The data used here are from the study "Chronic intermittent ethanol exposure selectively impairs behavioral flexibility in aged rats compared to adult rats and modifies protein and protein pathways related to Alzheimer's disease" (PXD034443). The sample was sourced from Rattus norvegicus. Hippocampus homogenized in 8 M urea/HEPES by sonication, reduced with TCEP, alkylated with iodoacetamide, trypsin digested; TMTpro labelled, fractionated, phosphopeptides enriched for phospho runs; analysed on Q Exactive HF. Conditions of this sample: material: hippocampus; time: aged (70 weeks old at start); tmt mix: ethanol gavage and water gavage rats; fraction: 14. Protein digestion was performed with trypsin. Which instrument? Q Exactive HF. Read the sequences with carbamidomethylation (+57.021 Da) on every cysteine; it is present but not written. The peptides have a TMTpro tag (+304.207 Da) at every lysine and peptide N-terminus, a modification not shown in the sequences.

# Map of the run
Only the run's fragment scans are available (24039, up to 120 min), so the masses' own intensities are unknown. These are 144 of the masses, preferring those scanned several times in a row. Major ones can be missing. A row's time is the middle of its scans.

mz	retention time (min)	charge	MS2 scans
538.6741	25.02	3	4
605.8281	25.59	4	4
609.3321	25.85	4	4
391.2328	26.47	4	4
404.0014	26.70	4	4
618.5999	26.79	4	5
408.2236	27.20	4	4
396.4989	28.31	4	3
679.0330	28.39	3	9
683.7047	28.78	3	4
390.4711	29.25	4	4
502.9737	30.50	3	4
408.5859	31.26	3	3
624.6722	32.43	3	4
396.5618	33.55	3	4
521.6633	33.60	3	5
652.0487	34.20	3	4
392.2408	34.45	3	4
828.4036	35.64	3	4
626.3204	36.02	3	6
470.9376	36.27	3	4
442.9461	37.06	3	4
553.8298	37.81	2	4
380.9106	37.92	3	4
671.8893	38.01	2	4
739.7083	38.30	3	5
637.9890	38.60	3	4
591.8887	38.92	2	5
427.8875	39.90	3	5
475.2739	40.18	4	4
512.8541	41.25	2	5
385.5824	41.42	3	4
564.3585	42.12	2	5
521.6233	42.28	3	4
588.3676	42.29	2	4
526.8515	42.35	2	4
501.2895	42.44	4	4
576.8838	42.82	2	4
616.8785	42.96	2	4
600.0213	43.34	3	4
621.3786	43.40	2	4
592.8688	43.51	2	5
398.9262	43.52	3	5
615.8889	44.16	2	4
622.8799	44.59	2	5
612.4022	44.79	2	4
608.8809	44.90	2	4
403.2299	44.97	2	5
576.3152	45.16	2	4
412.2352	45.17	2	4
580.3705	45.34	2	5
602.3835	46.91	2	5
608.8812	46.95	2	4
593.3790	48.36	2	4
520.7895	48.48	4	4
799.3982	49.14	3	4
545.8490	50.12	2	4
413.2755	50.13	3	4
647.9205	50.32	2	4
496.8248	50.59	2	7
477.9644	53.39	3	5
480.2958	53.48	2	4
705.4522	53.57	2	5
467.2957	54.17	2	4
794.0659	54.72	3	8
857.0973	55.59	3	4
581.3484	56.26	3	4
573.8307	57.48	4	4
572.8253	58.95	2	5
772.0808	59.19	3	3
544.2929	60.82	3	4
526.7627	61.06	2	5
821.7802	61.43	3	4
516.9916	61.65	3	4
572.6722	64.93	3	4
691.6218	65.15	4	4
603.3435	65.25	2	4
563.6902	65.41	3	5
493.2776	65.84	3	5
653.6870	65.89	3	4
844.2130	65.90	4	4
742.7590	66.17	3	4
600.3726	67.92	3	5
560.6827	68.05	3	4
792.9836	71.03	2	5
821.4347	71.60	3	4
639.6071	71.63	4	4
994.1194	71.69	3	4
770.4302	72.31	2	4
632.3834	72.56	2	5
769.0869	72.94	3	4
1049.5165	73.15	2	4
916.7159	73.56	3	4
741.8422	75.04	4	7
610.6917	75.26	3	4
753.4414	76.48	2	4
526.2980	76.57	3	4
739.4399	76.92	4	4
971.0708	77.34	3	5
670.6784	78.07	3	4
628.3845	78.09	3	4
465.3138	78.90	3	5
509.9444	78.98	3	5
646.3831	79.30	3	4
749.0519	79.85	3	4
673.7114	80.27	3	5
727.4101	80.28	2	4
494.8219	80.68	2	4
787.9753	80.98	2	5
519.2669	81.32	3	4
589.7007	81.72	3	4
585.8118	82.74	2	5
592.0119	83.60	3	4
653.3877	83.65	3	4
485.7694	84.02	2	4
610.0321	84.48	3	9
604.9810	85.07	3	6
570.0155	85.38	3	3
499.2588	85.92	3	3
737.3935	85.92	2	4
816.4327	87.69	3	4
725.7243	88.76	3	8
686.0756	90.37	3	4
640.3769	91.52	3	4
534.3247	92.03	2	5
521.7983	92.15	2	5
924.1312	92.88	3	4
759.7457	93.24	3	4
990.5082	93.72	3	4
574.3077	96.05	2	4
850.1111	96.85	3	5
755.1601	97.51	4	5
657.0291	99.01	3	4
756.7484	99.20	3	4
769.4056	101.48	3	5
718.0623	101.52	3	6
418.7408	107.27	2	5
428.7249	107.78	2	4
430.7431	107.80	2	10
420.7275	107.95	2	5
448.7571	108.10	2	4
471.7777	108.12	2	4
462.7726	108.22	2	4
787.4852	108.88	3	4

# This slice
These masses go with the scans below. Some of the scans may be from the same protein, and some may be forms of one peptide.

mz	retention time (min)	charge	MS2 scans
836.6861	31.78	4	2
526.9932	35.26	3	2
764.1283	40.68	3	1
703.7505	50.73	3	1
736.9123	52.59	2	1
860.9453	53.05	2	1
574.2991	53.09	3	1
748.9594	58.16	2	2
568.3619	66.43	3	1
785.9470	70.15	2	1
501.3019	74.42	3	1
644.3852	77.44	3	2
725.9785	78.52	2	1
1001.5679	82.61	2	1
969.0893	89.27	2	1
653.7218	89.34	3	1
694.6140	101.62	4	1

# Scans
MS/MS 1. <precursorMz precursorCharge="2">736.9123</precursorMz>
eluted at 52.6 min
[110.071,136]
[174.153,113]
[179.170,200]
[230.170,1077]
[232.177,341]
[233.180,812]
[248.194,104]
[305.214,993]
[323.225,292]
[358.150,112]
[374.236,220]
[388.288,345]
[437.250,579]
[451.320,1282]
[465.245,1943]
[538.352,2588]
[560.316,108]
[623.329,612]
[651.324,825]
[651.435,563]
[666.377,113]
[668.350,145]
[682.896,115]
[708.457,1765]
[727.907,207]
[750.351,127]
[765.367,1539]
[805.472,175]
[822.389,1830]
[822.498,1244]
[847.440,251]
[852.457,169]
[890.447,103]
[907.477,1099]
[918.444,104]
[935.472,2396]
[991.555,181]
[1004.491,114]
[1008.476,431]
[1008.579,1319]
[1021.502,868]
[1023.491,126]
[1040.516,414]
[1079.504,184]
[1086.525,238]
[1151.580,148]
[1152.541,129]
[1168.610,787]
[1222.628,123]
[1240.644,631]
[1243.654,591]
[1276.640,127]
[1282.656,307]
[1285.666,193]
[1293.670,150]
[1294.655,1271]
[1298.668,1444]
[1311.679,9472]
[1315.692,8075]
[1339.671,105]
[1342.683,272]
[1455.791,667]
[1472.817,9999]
Peptide: CWNGISK [very strong]
From: Glypican-1 (Gpc1, P35053)
Fragment matches: 451.320 = y1 | 538.352 = y2 | 651.435 = y3 | 708.457 = y4 | 822.498 = y5 | 1008.579 = y6 | 465.245 = b1 | 651.324 = b2 | 765.367 = b3 | 822.389 = b4 | 935.472 = b5 | 805.472 = y5-NH3 | 991.555 = y6-NH3 | 918.444 = b5-NH3 | 1004.491 = b6-H2O | 437.250 = a1 | 623.329 = a2 | 907.477 = a5 | 727.907 = precursor-H2O^2+ | 1472.817 = precursor | 358.150 = int WNG | 305.214 = cleaved tag

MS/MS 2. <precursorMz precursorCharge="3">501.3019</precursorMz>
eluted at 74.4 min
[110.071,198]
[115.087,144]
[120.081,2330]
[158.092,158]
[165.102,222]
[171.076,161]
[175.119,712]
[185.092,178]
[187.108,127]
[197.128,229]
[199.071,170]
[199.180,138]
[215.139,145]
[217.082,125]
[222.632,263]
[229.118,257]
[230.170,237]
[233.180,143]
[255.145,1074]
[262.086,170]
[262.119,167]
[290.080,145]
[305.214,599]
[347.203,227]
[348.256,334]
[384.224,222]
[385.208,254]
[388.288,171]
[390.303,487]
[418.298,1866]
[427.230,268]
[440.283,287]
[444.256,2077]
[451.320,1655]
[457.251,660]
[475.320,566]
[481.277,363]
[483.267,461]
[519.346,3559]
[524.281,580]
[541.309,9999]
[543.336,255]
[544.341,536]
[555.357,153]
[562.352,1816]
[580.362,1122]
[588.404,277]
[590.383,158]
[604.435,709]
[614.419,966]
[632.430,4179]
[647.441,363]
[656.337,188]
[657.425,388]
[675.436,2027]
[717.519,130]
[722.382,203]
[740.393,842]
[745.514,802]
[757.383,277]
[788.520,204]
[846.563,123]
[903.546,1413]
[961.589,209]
Peptide: LTLLTDPPTAR [very strong]
From: Vacuolar protein sorting-associated protein 11 homolog (Vps11, D3ZTB4)
Fragment matches: 175.119 = y1 | 347.203 = y3 | 444.256 = y4 | 222.632 = y4^2+ | 541.309 = y5 | 656.337 = y6 | 757.383 = y7 | 418.298 = b1 | 519.346 = b2 | 632.430 = b3 | 745.514 = b4 | 846.563 = b5 | 961.589 = b6 | 158.092 = y1-NH3 | 165.102 = y3-H2O^2+ | 427.230 = y4-NH3 | 524.281 = y5-NH3 | 614.419 = b3-H2O | 390.303 = a1 | 604.435 = a3 | 717.519 = a4 | 197.128 = int TL-H2O | 199.071 = int TD-H2O | 215.139 = int TL | 217.082 = int TD | 305.214 = cleaved tag

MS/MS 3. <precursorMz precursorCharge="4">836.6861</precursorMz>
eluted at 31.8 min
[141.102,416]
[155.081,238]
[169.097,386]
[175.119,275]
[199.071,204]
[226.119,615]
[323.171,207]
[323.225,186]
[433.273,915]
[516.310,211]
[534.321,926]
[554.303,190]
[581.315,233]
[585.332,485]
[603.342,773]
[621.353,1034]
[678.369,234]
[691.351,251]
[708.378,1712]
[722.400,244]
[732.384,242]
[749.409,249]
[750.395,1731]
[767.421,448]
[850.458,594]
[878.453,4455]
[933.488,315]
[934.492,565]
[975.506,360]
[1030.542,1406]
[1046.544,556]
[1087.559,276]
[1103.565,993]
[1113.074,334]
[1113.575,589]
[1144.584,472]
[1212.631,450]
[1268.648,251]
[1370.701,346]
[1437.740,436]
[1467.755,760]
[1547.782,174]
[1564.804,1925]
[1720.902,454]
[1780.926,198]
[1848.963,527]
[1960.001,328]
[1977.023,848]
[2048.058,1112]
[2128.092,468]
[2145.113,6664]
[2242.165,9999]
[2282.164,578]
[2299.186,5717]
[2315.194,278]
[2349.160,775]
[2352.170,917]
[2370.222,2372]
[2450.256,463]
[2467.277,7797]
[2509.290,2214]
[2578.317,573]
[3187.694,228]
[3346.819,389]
Peptide: QTSQ(+0.98)QPAGPPAQQRPPPQGGPPQPGPGPQR [weak]; alternatively QTSQQPAGPPAQQRPPPQ(+0.98)GGPPQPGPGPQR [very weak]; alternatively QTSQQ(+0.98)PAGPPAQQRPPPQGGPPQPGPGPQR [very weak]
The site of the modification is ambiguous.
From: Synapsin-1 (Syn1, P09951)
Fragment matches (best match): 175.119 = y1 | 554.303 = y5 | 708.378 = y7 | 933.488 = y9 | 1030.542 = y10 | 1087.559 = y11 | 1144.584 = y12 | 433.273 = b1 | 534.321 = b2 | 621.353 = b3 | 750.395 = b4 | 878.453 = b5 | 975.506 = b6 | 1046.544 = b7 | 1103.565 = b8 | 1780.926 = b14 | 691.351 = y7-NH3 | 516.310 = b2-H2O | 603.342 = b3-H2O | 732.384 = b4-H2O | 722.400 = a4 | 850.458 = a5 | 226.119 = int PAG | 323.171 = int PPQ | 581.315 = int PAQQR | 678.369 = int PPAQQR

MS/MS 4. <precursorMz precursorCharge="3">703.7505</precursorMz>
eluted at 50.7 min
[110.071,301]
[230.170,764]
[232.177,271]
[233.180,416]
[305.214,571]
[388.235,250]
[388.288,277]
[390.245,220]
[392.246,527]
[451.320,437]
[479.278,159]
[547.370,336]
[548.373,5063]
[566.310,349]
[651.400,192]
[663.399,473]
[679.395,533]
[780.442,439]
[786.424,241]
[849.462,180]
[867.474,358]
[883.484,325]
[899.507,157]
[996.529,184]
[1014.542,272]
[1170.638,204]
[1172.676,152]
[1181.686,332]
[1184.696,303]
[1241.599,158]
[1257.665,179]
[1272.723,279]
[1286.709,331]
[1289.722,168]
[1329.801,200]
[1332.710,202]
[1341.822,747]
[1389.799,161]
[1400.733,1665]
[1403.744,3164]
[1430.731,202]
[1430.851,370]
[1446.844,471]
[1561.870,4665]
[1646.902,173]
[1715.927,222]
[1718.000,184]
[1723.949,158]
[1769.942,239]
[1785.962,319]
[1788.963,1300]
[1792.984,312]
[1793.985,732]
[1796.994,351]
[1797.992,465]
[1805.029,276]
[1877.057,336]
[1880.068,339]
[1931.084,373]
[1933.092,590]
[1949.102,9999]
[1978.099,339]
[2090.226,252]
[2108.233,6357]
Peptide: SSSITSFKDPK [very strong]
From: Lymphocyte cytosolic protein 1 (Lcp1, A0A8I6G984)
Fragment matches: 451.320 = y1 | 548.373 = y2 | 663.399 = y3 | 1329.801 = y6 | 1430.851 = y7 | 1718.000 = y10 | 392.246 = b1 | 479.278 = b2 | 566.310 = b3 | 679.395 = b4 | 780.442 = b5 | 867.474 = b6 | 1014.542 = b7 | 1446.844 = b8 | 1561.870 = b9 | 849.462 = b6-H2O | 996.529 = b7-H2O | 651.400 = a4 | 305.214 = cleaved tag

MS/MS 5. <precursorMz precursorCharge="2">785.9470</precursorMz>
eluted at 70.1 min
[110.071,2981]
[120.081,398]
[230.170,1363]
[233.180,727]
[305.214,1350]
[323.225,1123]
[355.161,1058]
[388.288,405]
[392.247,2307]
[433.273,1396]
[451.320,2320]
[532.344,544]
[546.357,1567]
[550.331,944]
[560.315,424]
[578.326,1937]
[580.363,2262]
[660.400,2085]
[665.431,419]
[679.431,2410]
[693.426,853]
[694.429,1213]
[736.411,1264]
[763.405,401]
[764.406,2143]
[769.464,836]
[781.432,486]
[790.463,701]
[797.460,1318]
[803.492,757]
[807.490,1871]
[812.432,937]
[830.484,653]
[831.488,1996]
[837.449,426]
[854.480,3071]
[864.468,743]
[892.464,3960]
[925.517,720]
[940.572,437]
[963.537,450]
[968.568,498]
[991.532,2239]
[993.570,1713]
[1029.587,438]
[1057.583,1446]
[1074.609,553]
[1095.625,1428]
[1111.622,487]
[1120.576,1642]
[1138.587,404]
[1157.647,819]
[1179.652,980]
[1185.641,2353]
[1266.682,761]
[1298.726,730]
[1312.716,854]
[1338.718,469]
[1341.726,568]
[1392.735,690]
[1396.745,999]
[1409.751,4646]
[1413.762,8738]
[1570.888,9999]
Peptide: SWWQVEK [very strong]
From: Vesicle amine transport 1-like (Vat1l, M0R3N4)
Fragment matches: 451.320 = y1 | 580.363 = y2 | 679.431 = y3 | 807.490 = y4 | 993.570 = y5 | 1179.652 = y6 | 392.247 = b1 | 578.326 = b2 | 764.406 = b3 | 892.464 = b4 | 991.532 = b5 | 1120.576 = b6 | 790.463 = y4-NH3 | 560.315 = b2-H2O | 550.331 = a2 | 736.411 = a3 | 864.468 = a4 | 963.537 = a5 | 1570.888 = precursor | 305.214 = cleaved tag

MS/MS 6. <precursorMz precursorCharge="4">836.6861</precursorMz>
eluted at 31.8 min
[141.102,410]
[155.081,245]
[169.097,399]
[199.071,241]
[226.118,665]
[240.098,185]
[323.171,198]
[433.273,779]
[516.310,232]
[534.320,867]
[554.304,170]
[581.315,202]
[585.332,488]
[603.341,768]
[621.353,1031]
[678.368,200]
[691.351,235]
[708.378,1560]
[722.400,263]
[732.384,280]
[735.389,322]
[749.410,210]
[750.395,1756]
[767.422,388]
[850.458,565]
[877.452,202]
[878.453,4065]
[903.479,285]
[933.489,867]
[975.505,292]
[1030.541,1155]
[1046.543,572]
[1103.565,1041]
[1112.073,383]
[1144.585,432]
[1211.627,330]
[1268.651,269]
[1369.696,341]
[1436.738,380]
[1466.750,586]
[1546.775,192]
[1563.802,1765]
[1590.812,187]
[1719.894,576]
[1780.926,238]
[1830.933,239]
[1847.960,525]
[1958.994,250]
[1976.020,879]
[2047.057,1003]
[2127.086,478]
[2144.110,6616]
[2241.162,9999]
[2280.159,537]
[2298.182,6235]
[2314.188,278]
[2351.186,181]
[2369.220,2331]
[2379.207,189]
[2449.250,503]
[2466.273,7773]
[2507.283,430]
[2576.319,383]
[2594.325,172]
Peptide: QTSQ(+0.98)QPAGPPAQQRPPPQGGPPQPGPGPQR [strong]; alternatively QTSQQ(+0.98)PAGPPAQQRPPPQGGPPQPGPGPQR [very weak]
The site of the modification is ambiguous.
From: Synapsin-1 (Syn1, P09951)
Fragment matches (best match): 554.304 = y5 | 708.378 = y7 | 933.489 = y9 | 1030.541 = y10 | 1144.585 = y12 | 1369.696 = y14 | 1466.750 = y15 | 1563.802 = y16 | 1719.894 = y17 | 1847.960 = y18 | 1976.020 = y19 | 2047.057 = y20 | 2144.110 = y21 | 2241.162 = y22 | 2298.182 = y23 | 2369.220 = y24 | 2466.273 = y25 | 2594.325 = y26 | 433.273 = b1 | 534.320 = b2 | 621.353 = b3 | 750.395 = b4 | 878.453 = b5 | 975.505 = b6 | 1046.543 = b7 | 1103.565 = b8 | 1780.926 = b14 | 2314.188 = b20 | 691.351 = y7-NH3 | 1546.775 = y16-NH3 | 1830.933 = y18-NH3 | 1958.994 = y19-NH3 | 2127.086 = y21-NH3 | 2449.250 = y25-NH3 | 516.310 = b2-H2O | 603.341 = b3-H2O | 732.384 = b4-H2O | 722.400 = a4 | 850.458 = a5 | 141.102 = int PA-CO | 155.081 = int GP | 169.097 = int PA | 226.118 = int QP | 323.171 = int PPQ | 581.315 = int PAQQR | 678.368 = int PPAQQR

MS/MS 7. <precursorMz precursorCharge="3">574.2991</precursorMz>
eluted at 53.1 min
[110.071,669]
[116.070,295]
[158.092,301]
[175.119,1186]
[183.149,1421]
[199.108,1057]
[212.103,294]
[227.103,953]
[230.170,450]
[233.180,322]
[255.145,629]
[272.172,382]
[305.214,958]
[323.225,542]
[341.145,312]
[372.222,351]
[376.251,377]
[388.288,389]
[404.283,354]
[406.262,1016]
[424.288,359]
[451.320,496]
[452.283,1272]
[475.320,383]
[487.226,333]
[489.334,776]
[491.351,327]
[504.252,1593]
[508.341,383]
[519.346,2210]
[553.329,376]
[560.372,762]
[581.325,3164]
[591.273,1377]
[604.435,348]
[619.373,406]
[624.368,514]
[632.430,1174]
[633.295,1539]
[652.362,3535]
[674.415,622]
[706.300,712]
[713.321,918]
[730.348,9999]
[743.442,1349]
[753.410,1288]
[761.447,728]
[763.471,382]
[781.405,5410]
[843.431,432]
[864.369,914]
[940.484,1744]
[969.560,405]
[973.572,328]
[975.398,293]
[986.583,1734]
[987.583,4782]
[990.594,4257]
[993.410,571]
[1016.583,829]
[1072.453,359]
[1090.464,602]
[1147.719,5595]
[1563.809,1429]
Peptide: FEAEPLPENTNR [very strong]
From: Phosphatidylinositol 4-kinase type 2-alpha (Pi4k2a, Q99M64)
Fragment matches: 175.119 = y1 | 504.252 = y4 | 633.295 = y5 | 730.348 = y6 | 843.431 = y7 | 940.484 = y8 | 452.283 = b1 | 581.325 = b2 | 652.362 = b3 | 781.405 = b4 | 158.092 = y1-NH3 | 487.226 = y4-NH3 | 713.321 = y6-NH3 | 424.288 = a1 | 553.329 = a2 | 624.368 = a3 | 753.410 = a4 | 199.108 = int EP-CO | 227.103 = int EP | 341.145 = int PEN | 305.214 = cleaved tag

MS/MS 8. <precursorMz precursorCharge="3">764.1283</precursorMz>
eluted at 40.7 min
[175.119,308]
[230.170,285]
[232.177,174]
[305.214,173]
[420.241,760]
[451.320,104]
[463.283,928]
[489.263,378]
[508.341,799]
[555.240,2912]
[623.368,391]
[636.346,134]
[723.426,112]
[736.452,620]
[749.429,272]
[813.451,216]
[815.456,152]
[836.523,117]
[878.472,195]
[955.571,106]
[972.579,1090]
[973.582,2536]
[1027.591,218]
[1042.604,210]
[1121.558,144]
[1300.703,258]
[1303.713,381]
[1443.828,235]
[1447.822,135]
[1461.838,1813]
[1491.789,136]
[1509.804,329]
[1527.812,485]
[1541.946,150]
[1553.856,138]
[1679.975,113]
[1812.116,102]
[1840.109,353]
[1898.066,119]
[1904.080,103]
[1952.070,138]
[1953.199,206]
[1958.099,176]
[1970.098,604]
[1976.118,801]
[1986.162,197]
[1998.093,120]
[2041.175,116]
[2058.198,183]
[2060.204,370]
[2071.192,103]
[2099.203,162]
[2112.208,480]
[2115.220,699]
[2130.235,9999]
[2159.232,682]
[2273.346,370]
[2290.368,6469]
Peptide: KKNEELGQLYR [strong]
From: Pyridoxine-5'-phosphate oxidase (Pnpo, O88794)
Fragment matches: 175.119 = y1 | 636.346 = y5 | 749.429 = y6 | 878.472 = y7 | 1121.558 = y9 | 1553.856 = y10 | 1541.946 = b5 | 1840.109 = b8 | 1953.199 = b9 | 1812.116 = a8 | 2290.368 = precursor | 305.214 = cleaved tag

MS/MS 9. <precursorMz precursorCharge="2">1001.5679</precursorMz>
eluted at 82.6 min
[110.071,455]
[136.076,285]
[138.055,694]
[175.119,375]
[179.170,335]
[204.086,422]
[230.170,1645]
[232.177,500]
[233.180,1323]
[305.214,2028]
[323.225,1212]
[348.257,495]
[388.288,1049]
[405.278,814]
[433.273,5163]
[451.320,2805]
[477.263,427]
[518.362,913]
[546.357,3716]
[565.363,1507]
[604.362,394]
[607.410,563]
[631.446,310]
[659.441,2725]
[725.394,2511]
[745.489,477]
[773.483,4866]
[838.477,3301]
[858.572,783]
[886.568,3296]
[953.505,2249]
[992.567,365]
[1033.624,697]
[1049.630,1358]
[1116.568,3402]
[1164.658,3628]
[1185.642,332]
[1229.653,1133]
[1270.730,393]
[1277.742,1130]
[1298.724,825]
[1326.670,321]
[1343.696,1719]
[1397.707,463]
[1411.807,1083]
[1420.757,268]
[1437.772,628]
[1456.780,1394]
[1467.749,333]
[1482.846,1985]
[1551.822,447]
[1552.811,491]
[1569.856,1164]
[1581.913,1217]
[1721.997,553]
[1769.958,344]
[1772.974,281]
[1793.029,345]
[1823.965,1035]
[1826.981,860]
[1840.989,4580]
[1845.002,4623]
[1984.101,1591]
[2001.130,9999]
Peptide: QILNIYDLCNK [very strong]
From: Vacuolar protein sorting-associated protein 11 homolog (Vps11, D3ZTB4)
Fragment matches: 451.320 = y1 | 565.363 = y2 | 725.394 = y3 | 838.477 = y4 | 953.505 = y5 | 1116.568 = y6 | 1229.653 = y7 | 1343.696 = y8 | 1456.780 = y9 | 1569.856 = y10 | 433.273 = b1 | 546.357 = b2 | 659.441 = b3 | 773.483 = b4 | 886.568 = b5 | 1049.630 = b6 | 1164.658 = b7 | 1277.742 = b8 | 1437.772 = b9 | 1551.822 = b10 | 1326.670 = y8-NH3 | 1420.757 = b9-NH3 | 405.278 = a1 | 518.362 = a2 | 631.446 = a3 | 745.489 = a4 | 858.572 = a5 | 992.567 = precursor-H2O^2+ | 136.076 = Y immonium | 305.214 = cleaved tag

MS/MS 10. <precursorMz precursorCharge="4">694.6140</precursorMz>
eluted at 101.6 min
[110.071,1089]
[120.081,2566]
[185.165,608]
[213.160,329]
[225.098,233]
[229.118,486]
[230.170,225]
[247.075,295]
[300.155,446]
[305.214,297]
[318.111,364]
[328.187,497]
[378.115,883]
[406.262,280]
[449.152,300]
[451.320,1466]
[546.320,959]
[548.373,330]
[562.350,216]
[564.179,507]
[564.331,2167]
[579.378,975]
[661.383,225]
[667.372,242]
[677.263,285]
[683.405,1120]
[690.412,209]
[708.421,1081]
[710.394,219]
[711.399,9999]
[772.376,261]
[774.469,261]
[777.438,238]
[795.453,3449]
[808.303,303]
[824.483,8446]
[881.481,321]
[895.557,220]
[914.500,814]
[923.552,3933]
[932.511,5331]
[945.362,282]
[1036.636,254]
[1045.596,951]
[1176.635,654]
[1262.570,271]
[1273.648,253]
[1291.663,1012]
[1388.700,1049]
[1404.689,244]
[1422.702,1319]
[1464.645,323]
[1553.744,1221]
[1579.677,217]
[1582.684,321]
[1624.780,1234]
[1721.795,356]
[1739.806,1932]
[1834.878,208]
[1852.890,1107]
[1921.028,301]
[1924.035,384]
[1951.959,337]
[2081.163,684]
Peptide: TGTFIVIDAMMDMIHSEQK [very strong]
From: Receptor-type tyrosine-protein phosphatase epsilon (Ptpre, B2GV87)
Fragment matches: 451.320 = y1 | 579.378 = y2 | 708.421 = y3 | 795.453 = y4 | 932.511 = y5 | 1045.596 = y6 | 1176.635 = y7 | 1291.663 = y8 | 1422.702 = y9 | 1553.744 = y10 | 1624.780 = y11 | 1739.806 = y12 | 1852.890 = y13 | 1951.959 = y14 | 406.262 = b1 | 564.331 = b3 | 711.399 = b4 | 824.483 = b5 | 923.552 = b6 | 1036.636 = b7 | 562.350 = y2-NH3 | 690.412 = y3-H2O | 777.438 = y4-H2O | 914.500 = y5-H2O | 1273.648 = y8-H2O | 1404.689 = y9-H2O | 1721.795 = y12-H2O | 1834.878 = y13-H2O | 546.320 = b3-H2O | 683.405 = a4 | 895.557 = a6 | 185.165 = int IV-CO | 213.160 = int IV | 225.098 = int HS | 229.118 = int ID | 247.075 = int MD | 300.155 = int IDA | 318.111 = int DAM | 328.187 = int VID | 378.115 = int MMD | 449.152 = int DAMM | 110.071 = H immonium | 120.081 = F immonium | 305.214 = cleaved tag

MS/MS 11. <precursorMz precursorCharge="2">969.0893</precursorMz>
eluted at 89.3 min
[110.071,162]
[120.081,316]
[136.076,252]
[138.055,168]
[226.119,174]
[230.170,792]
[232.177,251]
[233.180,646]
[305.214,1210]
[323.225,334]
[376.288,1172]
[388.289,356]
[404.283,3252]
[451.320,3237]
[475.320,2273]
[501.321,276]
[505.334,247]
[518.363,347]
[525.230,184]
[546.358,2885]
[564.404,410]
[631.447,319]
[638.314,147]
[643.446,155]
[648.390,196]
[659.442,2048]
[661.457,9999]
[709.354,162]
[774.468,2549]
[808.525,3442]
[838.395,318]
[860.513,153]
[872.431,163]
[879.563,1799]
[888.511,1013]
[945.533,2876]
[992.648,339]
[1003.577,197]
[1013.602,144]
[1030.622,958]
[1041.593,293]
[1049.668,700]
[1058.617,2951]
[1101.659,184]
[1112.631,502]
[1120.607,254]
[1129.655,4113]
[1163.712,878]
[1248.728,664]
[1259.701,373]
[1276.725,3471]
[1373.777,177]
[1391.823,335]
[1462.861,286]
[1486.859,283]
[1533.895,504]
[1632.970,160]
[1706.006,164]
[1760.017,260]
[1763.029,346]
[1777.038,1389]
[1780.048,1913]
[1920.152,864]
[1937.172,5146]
Peptide: VAAIDNGLAFPLK [very strong]
From: Phosphatidylinositol 4-kinase type 2-alpha (Pi4k2a, Q99M64)
Fragment matches: 451.320 = y1 | 564.404 = y2 | 661.457 = y3 | 808.525 = y4 | 879.563 = y5 | 992.648 = y6 | 1049.668 = y7 | 1163.712 = y8 | 1391.823 = y10 | 1462.861 = y11 | 1533.895 = y12 | 404.283 = b1 | 475.320 = b2 | 546.358 = b3 | 659.442 = b4 | 774.468 = b5 | 888.511 = b6 | 945.533 = b7 | 1058.617 = b8 | 1129.655 = b9 | 1276.725 = b10 | 1373.777 = b11 | 1486.859 = b12 | 643.446 = y3-H2O | 1041.593 = b8-NH3 | 1112.631 = b9-NH3 | 1259.701 = b10-NH3 | 376.288 = a1 | 518.363 = a3 | 631.447 = a4 | 860.513 = a6 | 1030.622 = a8 | 1101.659 = a9 | 1248.728 = a10 | 1937.172 = precursor | 120.081 = F immonium | 305.214 = cleaved tag

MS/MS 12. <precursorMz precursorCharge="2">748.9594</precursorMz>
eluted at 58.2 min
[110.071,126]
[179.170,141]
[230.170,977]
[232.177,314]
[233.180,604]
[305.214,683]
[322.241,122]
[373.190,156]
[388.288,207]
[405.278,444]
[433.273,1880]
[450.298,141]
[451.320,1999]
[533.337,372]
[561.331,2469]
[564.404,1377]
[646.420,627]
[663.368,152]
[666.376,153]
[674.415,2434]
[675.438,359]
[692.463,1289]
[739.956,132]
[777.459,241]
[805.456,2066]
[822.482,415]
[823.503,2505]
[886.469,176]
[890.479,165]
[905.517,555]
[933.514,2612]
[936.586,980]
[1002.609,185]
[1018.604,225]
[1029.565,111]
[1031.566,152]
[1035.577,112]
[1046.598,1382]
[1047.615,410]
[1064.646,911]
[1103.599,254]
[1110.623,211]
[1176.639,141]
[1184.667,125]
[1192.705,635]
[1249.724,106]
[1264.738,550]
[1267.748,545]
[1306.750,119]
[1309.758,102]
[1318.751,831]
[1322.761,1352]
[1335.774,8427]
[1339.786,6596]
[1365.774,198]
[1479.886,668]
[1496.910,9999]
Peptide: QQIMQLK [very strong]
From: Glypican-1 (Gpc1, P35053)
Fragment matches: 451.320 = y1 | 564.404 = y2 | 692.463 = y3 | 823.503 = y4 | 936.586 = y5 | 1064.646 = y6 | 433.273 = b1 | 561.331 = b2 | 674.415 = b3 | 805.456 = b4 | 933.514 = b5 | 1046.598 = b6 | 675.438 = y3-NH3 | 1047.615 = y6-NH3 | 1029.565 = b6-NH3 | 405.278 = a1 | 533.337 = a2 | 646.420 = a3 | 777.459 = a4 | 905.517 = a5 | 1018.604 = a6 | 739.956 = precursor-H2O^2+ | 1496.910 = precursor | 373.190 = int QIM | 305.214 = cleaved tag

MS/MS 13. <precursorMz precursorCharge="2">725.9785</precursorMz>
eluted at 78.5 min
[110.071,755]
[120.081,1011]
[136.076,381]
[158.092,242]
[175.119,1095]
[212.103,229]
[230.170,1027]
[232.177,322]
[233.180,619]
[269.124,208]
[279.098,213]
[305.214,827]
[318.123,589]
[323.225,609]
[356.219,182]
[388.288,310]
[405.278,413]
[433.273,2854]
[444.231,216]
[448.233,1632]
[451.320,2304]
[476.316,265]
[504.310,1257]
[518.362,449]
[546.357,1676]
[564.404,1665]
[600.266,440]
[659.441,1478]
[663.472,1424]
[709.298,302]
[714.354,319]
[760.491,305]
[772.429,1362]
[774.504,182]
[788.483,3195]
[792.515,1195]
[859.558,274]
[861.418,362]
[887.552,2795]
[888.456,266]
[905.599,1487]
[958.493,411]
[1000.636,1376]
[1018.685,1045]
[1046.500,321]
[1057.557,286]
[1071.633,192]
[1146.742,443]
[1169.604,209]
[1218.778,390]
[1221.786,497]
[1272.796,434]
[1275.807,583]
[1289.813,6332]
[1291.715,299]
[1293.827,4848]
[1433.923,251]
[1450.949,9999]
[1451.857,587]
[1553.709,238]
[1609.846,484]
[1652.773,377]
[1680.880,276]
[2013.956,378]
Peptide: QILEVLK [very strong]
From: PX domain-containing protein kinase-like protein (Pxk, Q4FZZ1)
Fragment matches: 451.320 = y1 | 564.404 = y2 | 663.472 = y3 | 792.515 = y4 | 905.599 = y5 | 1018.685 = y6 | 433.273 = b1 | 546.357 = b2 | 659.441 = b3 | 788.483 = b4 | 887.552 = b5 | 1000.636 = b6 | 774.504 = y4-H2O | 405.278 = a1 | 518.362 = a2 | 760.491 = a4 | 859.558 = a5 | 1450.949 = precursor | 356.219 = int ILE | 305.214 = cleaved tag

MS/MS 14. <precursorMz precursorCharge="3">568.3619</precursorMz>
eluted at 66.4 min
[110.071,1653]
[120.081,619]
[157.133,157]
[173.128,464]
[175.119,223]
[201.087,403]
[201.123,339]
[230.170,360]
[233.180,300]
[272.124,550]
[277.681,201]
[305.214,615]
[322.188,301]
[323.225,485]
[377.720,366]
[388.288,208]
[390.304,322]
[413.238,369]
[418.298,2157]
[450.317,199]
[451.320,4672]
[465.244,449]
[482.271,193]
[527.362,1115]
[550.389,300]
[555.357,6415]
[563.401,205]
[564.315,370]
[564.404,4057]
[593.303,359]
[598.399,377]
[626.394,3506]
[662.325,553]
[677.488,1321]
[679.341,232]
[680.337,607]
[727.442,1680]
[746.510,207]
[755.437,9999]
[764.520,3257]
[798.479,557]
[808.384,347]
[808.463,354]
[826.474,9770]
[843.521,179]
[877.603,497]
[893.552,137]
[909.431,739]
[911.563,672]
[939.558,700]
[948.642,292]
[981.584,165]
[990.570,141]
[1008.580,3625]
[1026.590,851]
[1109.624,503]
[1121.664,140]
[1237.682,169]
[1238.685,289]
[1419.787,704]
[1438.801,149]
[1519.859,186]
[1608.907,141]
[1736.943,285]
Peptide: LHAEAISLLK [very strong]
From: Vacuolar protein sorting-associated protein 11 homolog (Vps11, D3ZTB4)
Fragment matches: 451.320 = y1 | 564.404 = y2 | 677.488 = y3 | 764.520 = y4 | 877.603 = y5 | 948.642 = y6 | 418.298 = b1 | 555.357 = b2 | 626.394 = b3 | 755.437 = b4 | 826.474 = b5 | 939.558 = b6 | 1026.590 = b7 | 746.510 = y4-H2O | 808.463 = b5-H2O | 1008.580 = b7-H2O | 1121.664 = b8-H2O | 390.304 = a1 | 527.362 = a2 | 598.399 = a3 | 727.442 = a4 | 798.479 = a5 | 911.563 = a6 | 173.128 = int IS-CO | 201.087 = int AE | 201.123 = int IS | 272.124 = int AEA | 110.071 = H immonium | 305.214 = cleaved tag

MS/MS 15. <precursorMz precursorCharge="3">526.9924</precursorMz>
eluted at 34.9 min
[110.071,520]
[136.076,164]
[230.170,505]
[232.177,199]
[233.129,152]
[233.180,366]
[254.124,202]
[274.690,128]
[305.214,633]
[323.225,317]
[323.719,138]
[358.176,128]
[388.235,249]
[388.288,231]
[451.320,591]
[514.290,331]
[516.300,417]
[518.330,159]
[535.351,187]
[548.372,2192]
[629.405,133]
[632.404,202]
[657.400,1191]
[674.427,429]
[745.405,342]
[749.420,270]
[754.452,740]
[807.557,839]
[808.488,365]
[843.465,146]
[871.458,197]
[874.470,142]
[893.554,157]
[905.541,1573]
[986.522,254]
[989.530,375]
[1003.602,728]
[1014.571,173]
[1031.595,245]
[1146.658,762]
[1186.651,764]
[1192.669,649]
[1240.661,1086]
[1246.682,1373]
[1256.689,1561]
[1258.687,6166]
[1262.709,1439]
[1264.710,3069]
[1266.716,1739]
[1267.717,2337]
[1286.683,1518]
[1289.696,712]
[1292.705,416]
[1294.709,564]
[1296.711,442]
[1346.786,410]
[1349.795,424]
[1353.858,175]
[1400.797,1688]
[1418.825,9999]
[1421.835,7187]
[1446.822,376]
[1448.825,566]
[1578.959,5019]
Peptide: VNRPPYPK [strong]
From: Lymphocyte cytosolic protein 1 (Lcp1, A0A8I6G984)
Fragment matches: 451.320 = y1 | 548.372 = y2 | 274.690 = y2^2+ | 808.488 = y4 | 905.541 = y5 | 518.330 = b2 | 674.427 = b3 | 1031.595 = b6 | 516.300 = b6^2+ | 657.400 = b3-NH3 | 754.452 = b4-NH3 | 1014.571 = b6-NH3 | 1003.602 = a6 | 1578.959 = precursor | 136.076 = Y immonium | 305.214 = cleaved tag

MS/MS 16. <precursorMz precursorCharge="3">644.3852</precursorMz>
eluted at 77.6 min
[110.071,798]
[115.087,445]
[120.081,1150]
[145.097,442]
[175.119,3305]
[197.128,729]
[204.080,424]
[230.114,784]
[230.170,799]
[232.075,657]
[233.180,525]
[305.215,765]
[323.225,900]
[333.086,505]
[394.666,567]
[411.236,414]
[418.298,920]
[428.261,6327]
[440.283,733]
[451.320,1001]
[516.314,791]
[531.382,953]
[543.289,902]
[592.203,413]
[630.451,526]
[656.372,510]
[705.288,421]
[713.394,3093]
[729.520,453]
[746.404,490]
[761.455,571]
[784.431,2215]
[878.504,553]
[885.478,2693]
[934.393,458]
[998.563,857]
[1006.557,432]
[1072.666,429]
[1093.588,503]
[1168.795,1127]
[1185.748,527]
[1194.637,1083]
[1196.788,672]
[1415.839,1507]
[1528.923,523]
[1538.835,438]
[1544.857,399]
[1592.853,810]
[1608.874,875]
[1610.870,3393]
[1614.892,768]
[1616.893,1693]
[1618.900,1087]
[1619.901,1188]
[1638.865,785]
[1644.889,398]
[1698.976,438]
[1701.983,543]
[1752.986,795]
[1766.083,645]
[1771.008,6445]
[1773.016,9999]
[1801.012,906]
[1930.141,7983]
Peptide: KTSFLTELIDR [strong]
From: a variant or close relative of Serine/threonine-protein kinase 24 (Stk24, B0LT89)
Fragment matches: 175.119 = y1 | 516.314 = y4 | 746.404 = y6 | 1006.557 = y8 | 1093.588 = y9 | 1194.637 = y10 | 1072.666 = b4 | 1185.748 = b5 | 1415.839 = b7 | 1528.923 = b8 | 120.081 = F immonium | 305.215 = cleaved tag

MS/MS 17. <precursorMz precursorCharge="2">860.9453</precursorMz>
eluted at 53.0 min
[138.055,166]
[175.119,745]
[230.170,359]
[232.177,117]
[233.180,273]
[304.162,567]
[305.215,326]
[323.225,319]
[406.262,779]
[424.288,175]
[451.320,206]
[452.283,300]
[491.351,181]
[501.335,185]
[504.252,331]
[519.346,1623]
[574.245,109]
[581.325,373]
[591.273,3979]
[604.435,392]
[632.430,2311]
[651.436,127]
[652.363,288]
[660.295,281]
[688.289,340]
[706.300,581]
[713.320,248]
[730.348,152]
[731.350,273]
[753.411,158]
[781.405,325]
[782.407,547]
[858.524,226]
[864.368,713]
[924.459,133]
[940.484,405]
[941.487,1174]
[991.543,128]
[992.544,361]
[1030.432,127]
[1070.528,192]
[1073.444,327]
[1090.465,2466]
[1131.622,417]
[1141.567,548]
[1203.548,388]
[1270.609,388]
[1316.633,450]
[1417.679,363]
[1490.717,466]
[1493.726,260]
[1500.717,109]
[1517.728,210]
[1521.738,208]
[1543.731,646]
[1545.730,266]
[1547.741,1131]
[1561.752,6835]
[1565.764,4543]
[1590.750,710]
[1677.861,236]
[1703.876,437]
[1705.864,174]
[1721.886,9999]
Same neutral mass as scan 7, in a different charge state and at about the same time. Shared peaks include scan 7's b1, b2, b3, b4, y1, y4, y6 and y8.
Peptide: FEAEPLPENTNR [strong]
From: Phosphatidylinositol 4-kinase type 2-alpha (Pi4k2a, Q99M64)
Fragment matches: 175.119 = y1 | 504.252 = y4 | 730.348 = y6 | 940.484 = y8 | 452.283 = b1 | 581.325 = b2 | 652.363 = b3 | 781.405 = b4 | 991.543 = b6 | 713.320 = y6-NH3 | 424.288 = a1 | 753.411 = a4 | 305.215 = cleaved tag

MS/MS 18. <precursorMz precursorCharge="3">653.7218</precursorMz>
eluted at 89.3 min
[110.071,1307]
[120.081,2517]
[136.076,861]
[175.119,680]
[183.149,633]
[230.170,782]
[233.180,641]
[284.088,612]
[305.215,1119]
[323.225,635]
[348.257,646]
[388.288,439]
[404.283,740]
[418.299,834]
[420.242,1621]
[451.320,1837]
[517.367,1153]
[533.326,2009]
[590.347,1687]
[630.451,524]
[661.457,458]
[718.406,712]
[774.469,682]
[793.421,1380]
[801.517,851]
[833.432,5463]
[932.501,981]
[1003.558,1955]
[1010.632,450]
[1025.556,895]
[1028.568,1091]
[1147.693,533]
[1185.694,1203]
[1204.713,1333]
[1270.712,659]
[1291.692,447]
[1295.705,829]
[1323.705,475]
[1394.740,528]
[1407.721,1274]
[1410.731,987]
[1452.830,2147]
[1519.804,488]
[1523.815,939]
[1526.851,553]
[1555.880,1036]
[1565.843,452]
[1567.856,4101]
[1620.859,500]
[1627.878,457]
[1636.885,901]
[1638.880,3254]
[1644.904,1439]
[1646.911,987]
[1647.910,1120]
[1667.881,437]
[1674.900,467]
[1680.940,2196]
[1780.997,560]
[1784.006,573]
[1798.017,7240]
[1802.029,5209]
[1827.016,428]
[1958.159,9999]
Peptide: unassigned

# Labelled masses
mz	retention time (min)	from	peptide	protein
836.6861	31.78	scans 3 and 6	QTSQ(+0.98)QPAGPPAQQRPPPQGGPPQPGPGPQR (site uncertain)	Syn1
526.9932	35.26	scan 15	VNRPPYPK	Lcp1
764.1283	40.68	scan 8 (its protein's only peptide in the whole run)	KKNEELGQLYR	Pnpo (rests on one peptide)
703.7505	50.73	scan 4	SSSITSFKDPK	Lcp1
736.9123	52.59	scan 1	CWNGISK	Gpc1
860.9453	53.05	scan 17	FEAEPLPENTNR	Pi4k2a
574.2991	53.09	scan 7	FEAEPLPENTNR	Pi4k2a
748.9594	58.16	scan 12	QQIMQLK	Gpc1
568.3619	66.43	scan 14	LHAEAISLLK	Vps11
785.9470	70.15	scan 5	SWWQVEK	Vat1l
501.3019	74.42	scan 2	LTLLTDPPTAR	Vps11
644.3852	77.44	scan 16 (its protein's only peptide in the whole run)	KTSFLTELIDR	a variant or close relative of Stk24 (rests on one peptide)
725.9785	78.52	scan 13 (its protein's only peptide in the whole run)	QILEVLK	Pxk (rests on one peptide)
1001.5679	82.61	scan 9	QILNIYDLCNK	Vps11
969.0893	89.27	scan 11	VAAIDNGLAFPLK	Pi4k2a
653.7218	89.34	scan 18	not assigned	-
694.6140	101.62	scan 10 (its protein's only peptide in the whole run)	TGTFIVIDAMMDMIHSEQK	Ptpre (rests on one peptide)

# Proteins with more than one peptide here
- Scans 1 and 12: 2 peptides of Glypican-1 (Gpc1, P35053). These scans cover residues 415-421 and 455-461 of its 558 residues.
- Scans 2, 9 and 14: 3 peptides of Vacuolar protein sorting-associated protein 11 homolog (Vps11, D3ZTB4). These scans cover residues 309-319, 646-655 and 910-920 of its 941 residues.
- Scans 4 and 15: 2 peptides of Lymphocyte cytosolic protein 1 (Lcp1, A0A8I6G984). These scans cover residues 534-541 and 627-637 of its 719 residues.
- Scans 7, 11 and 17: 2 peptides of Phosphatidylinositol 4-kinase type 2-alpha (Pi4k2a, Q99M64). These scans cover residues 276-287 and 341-353 of its 478 residues.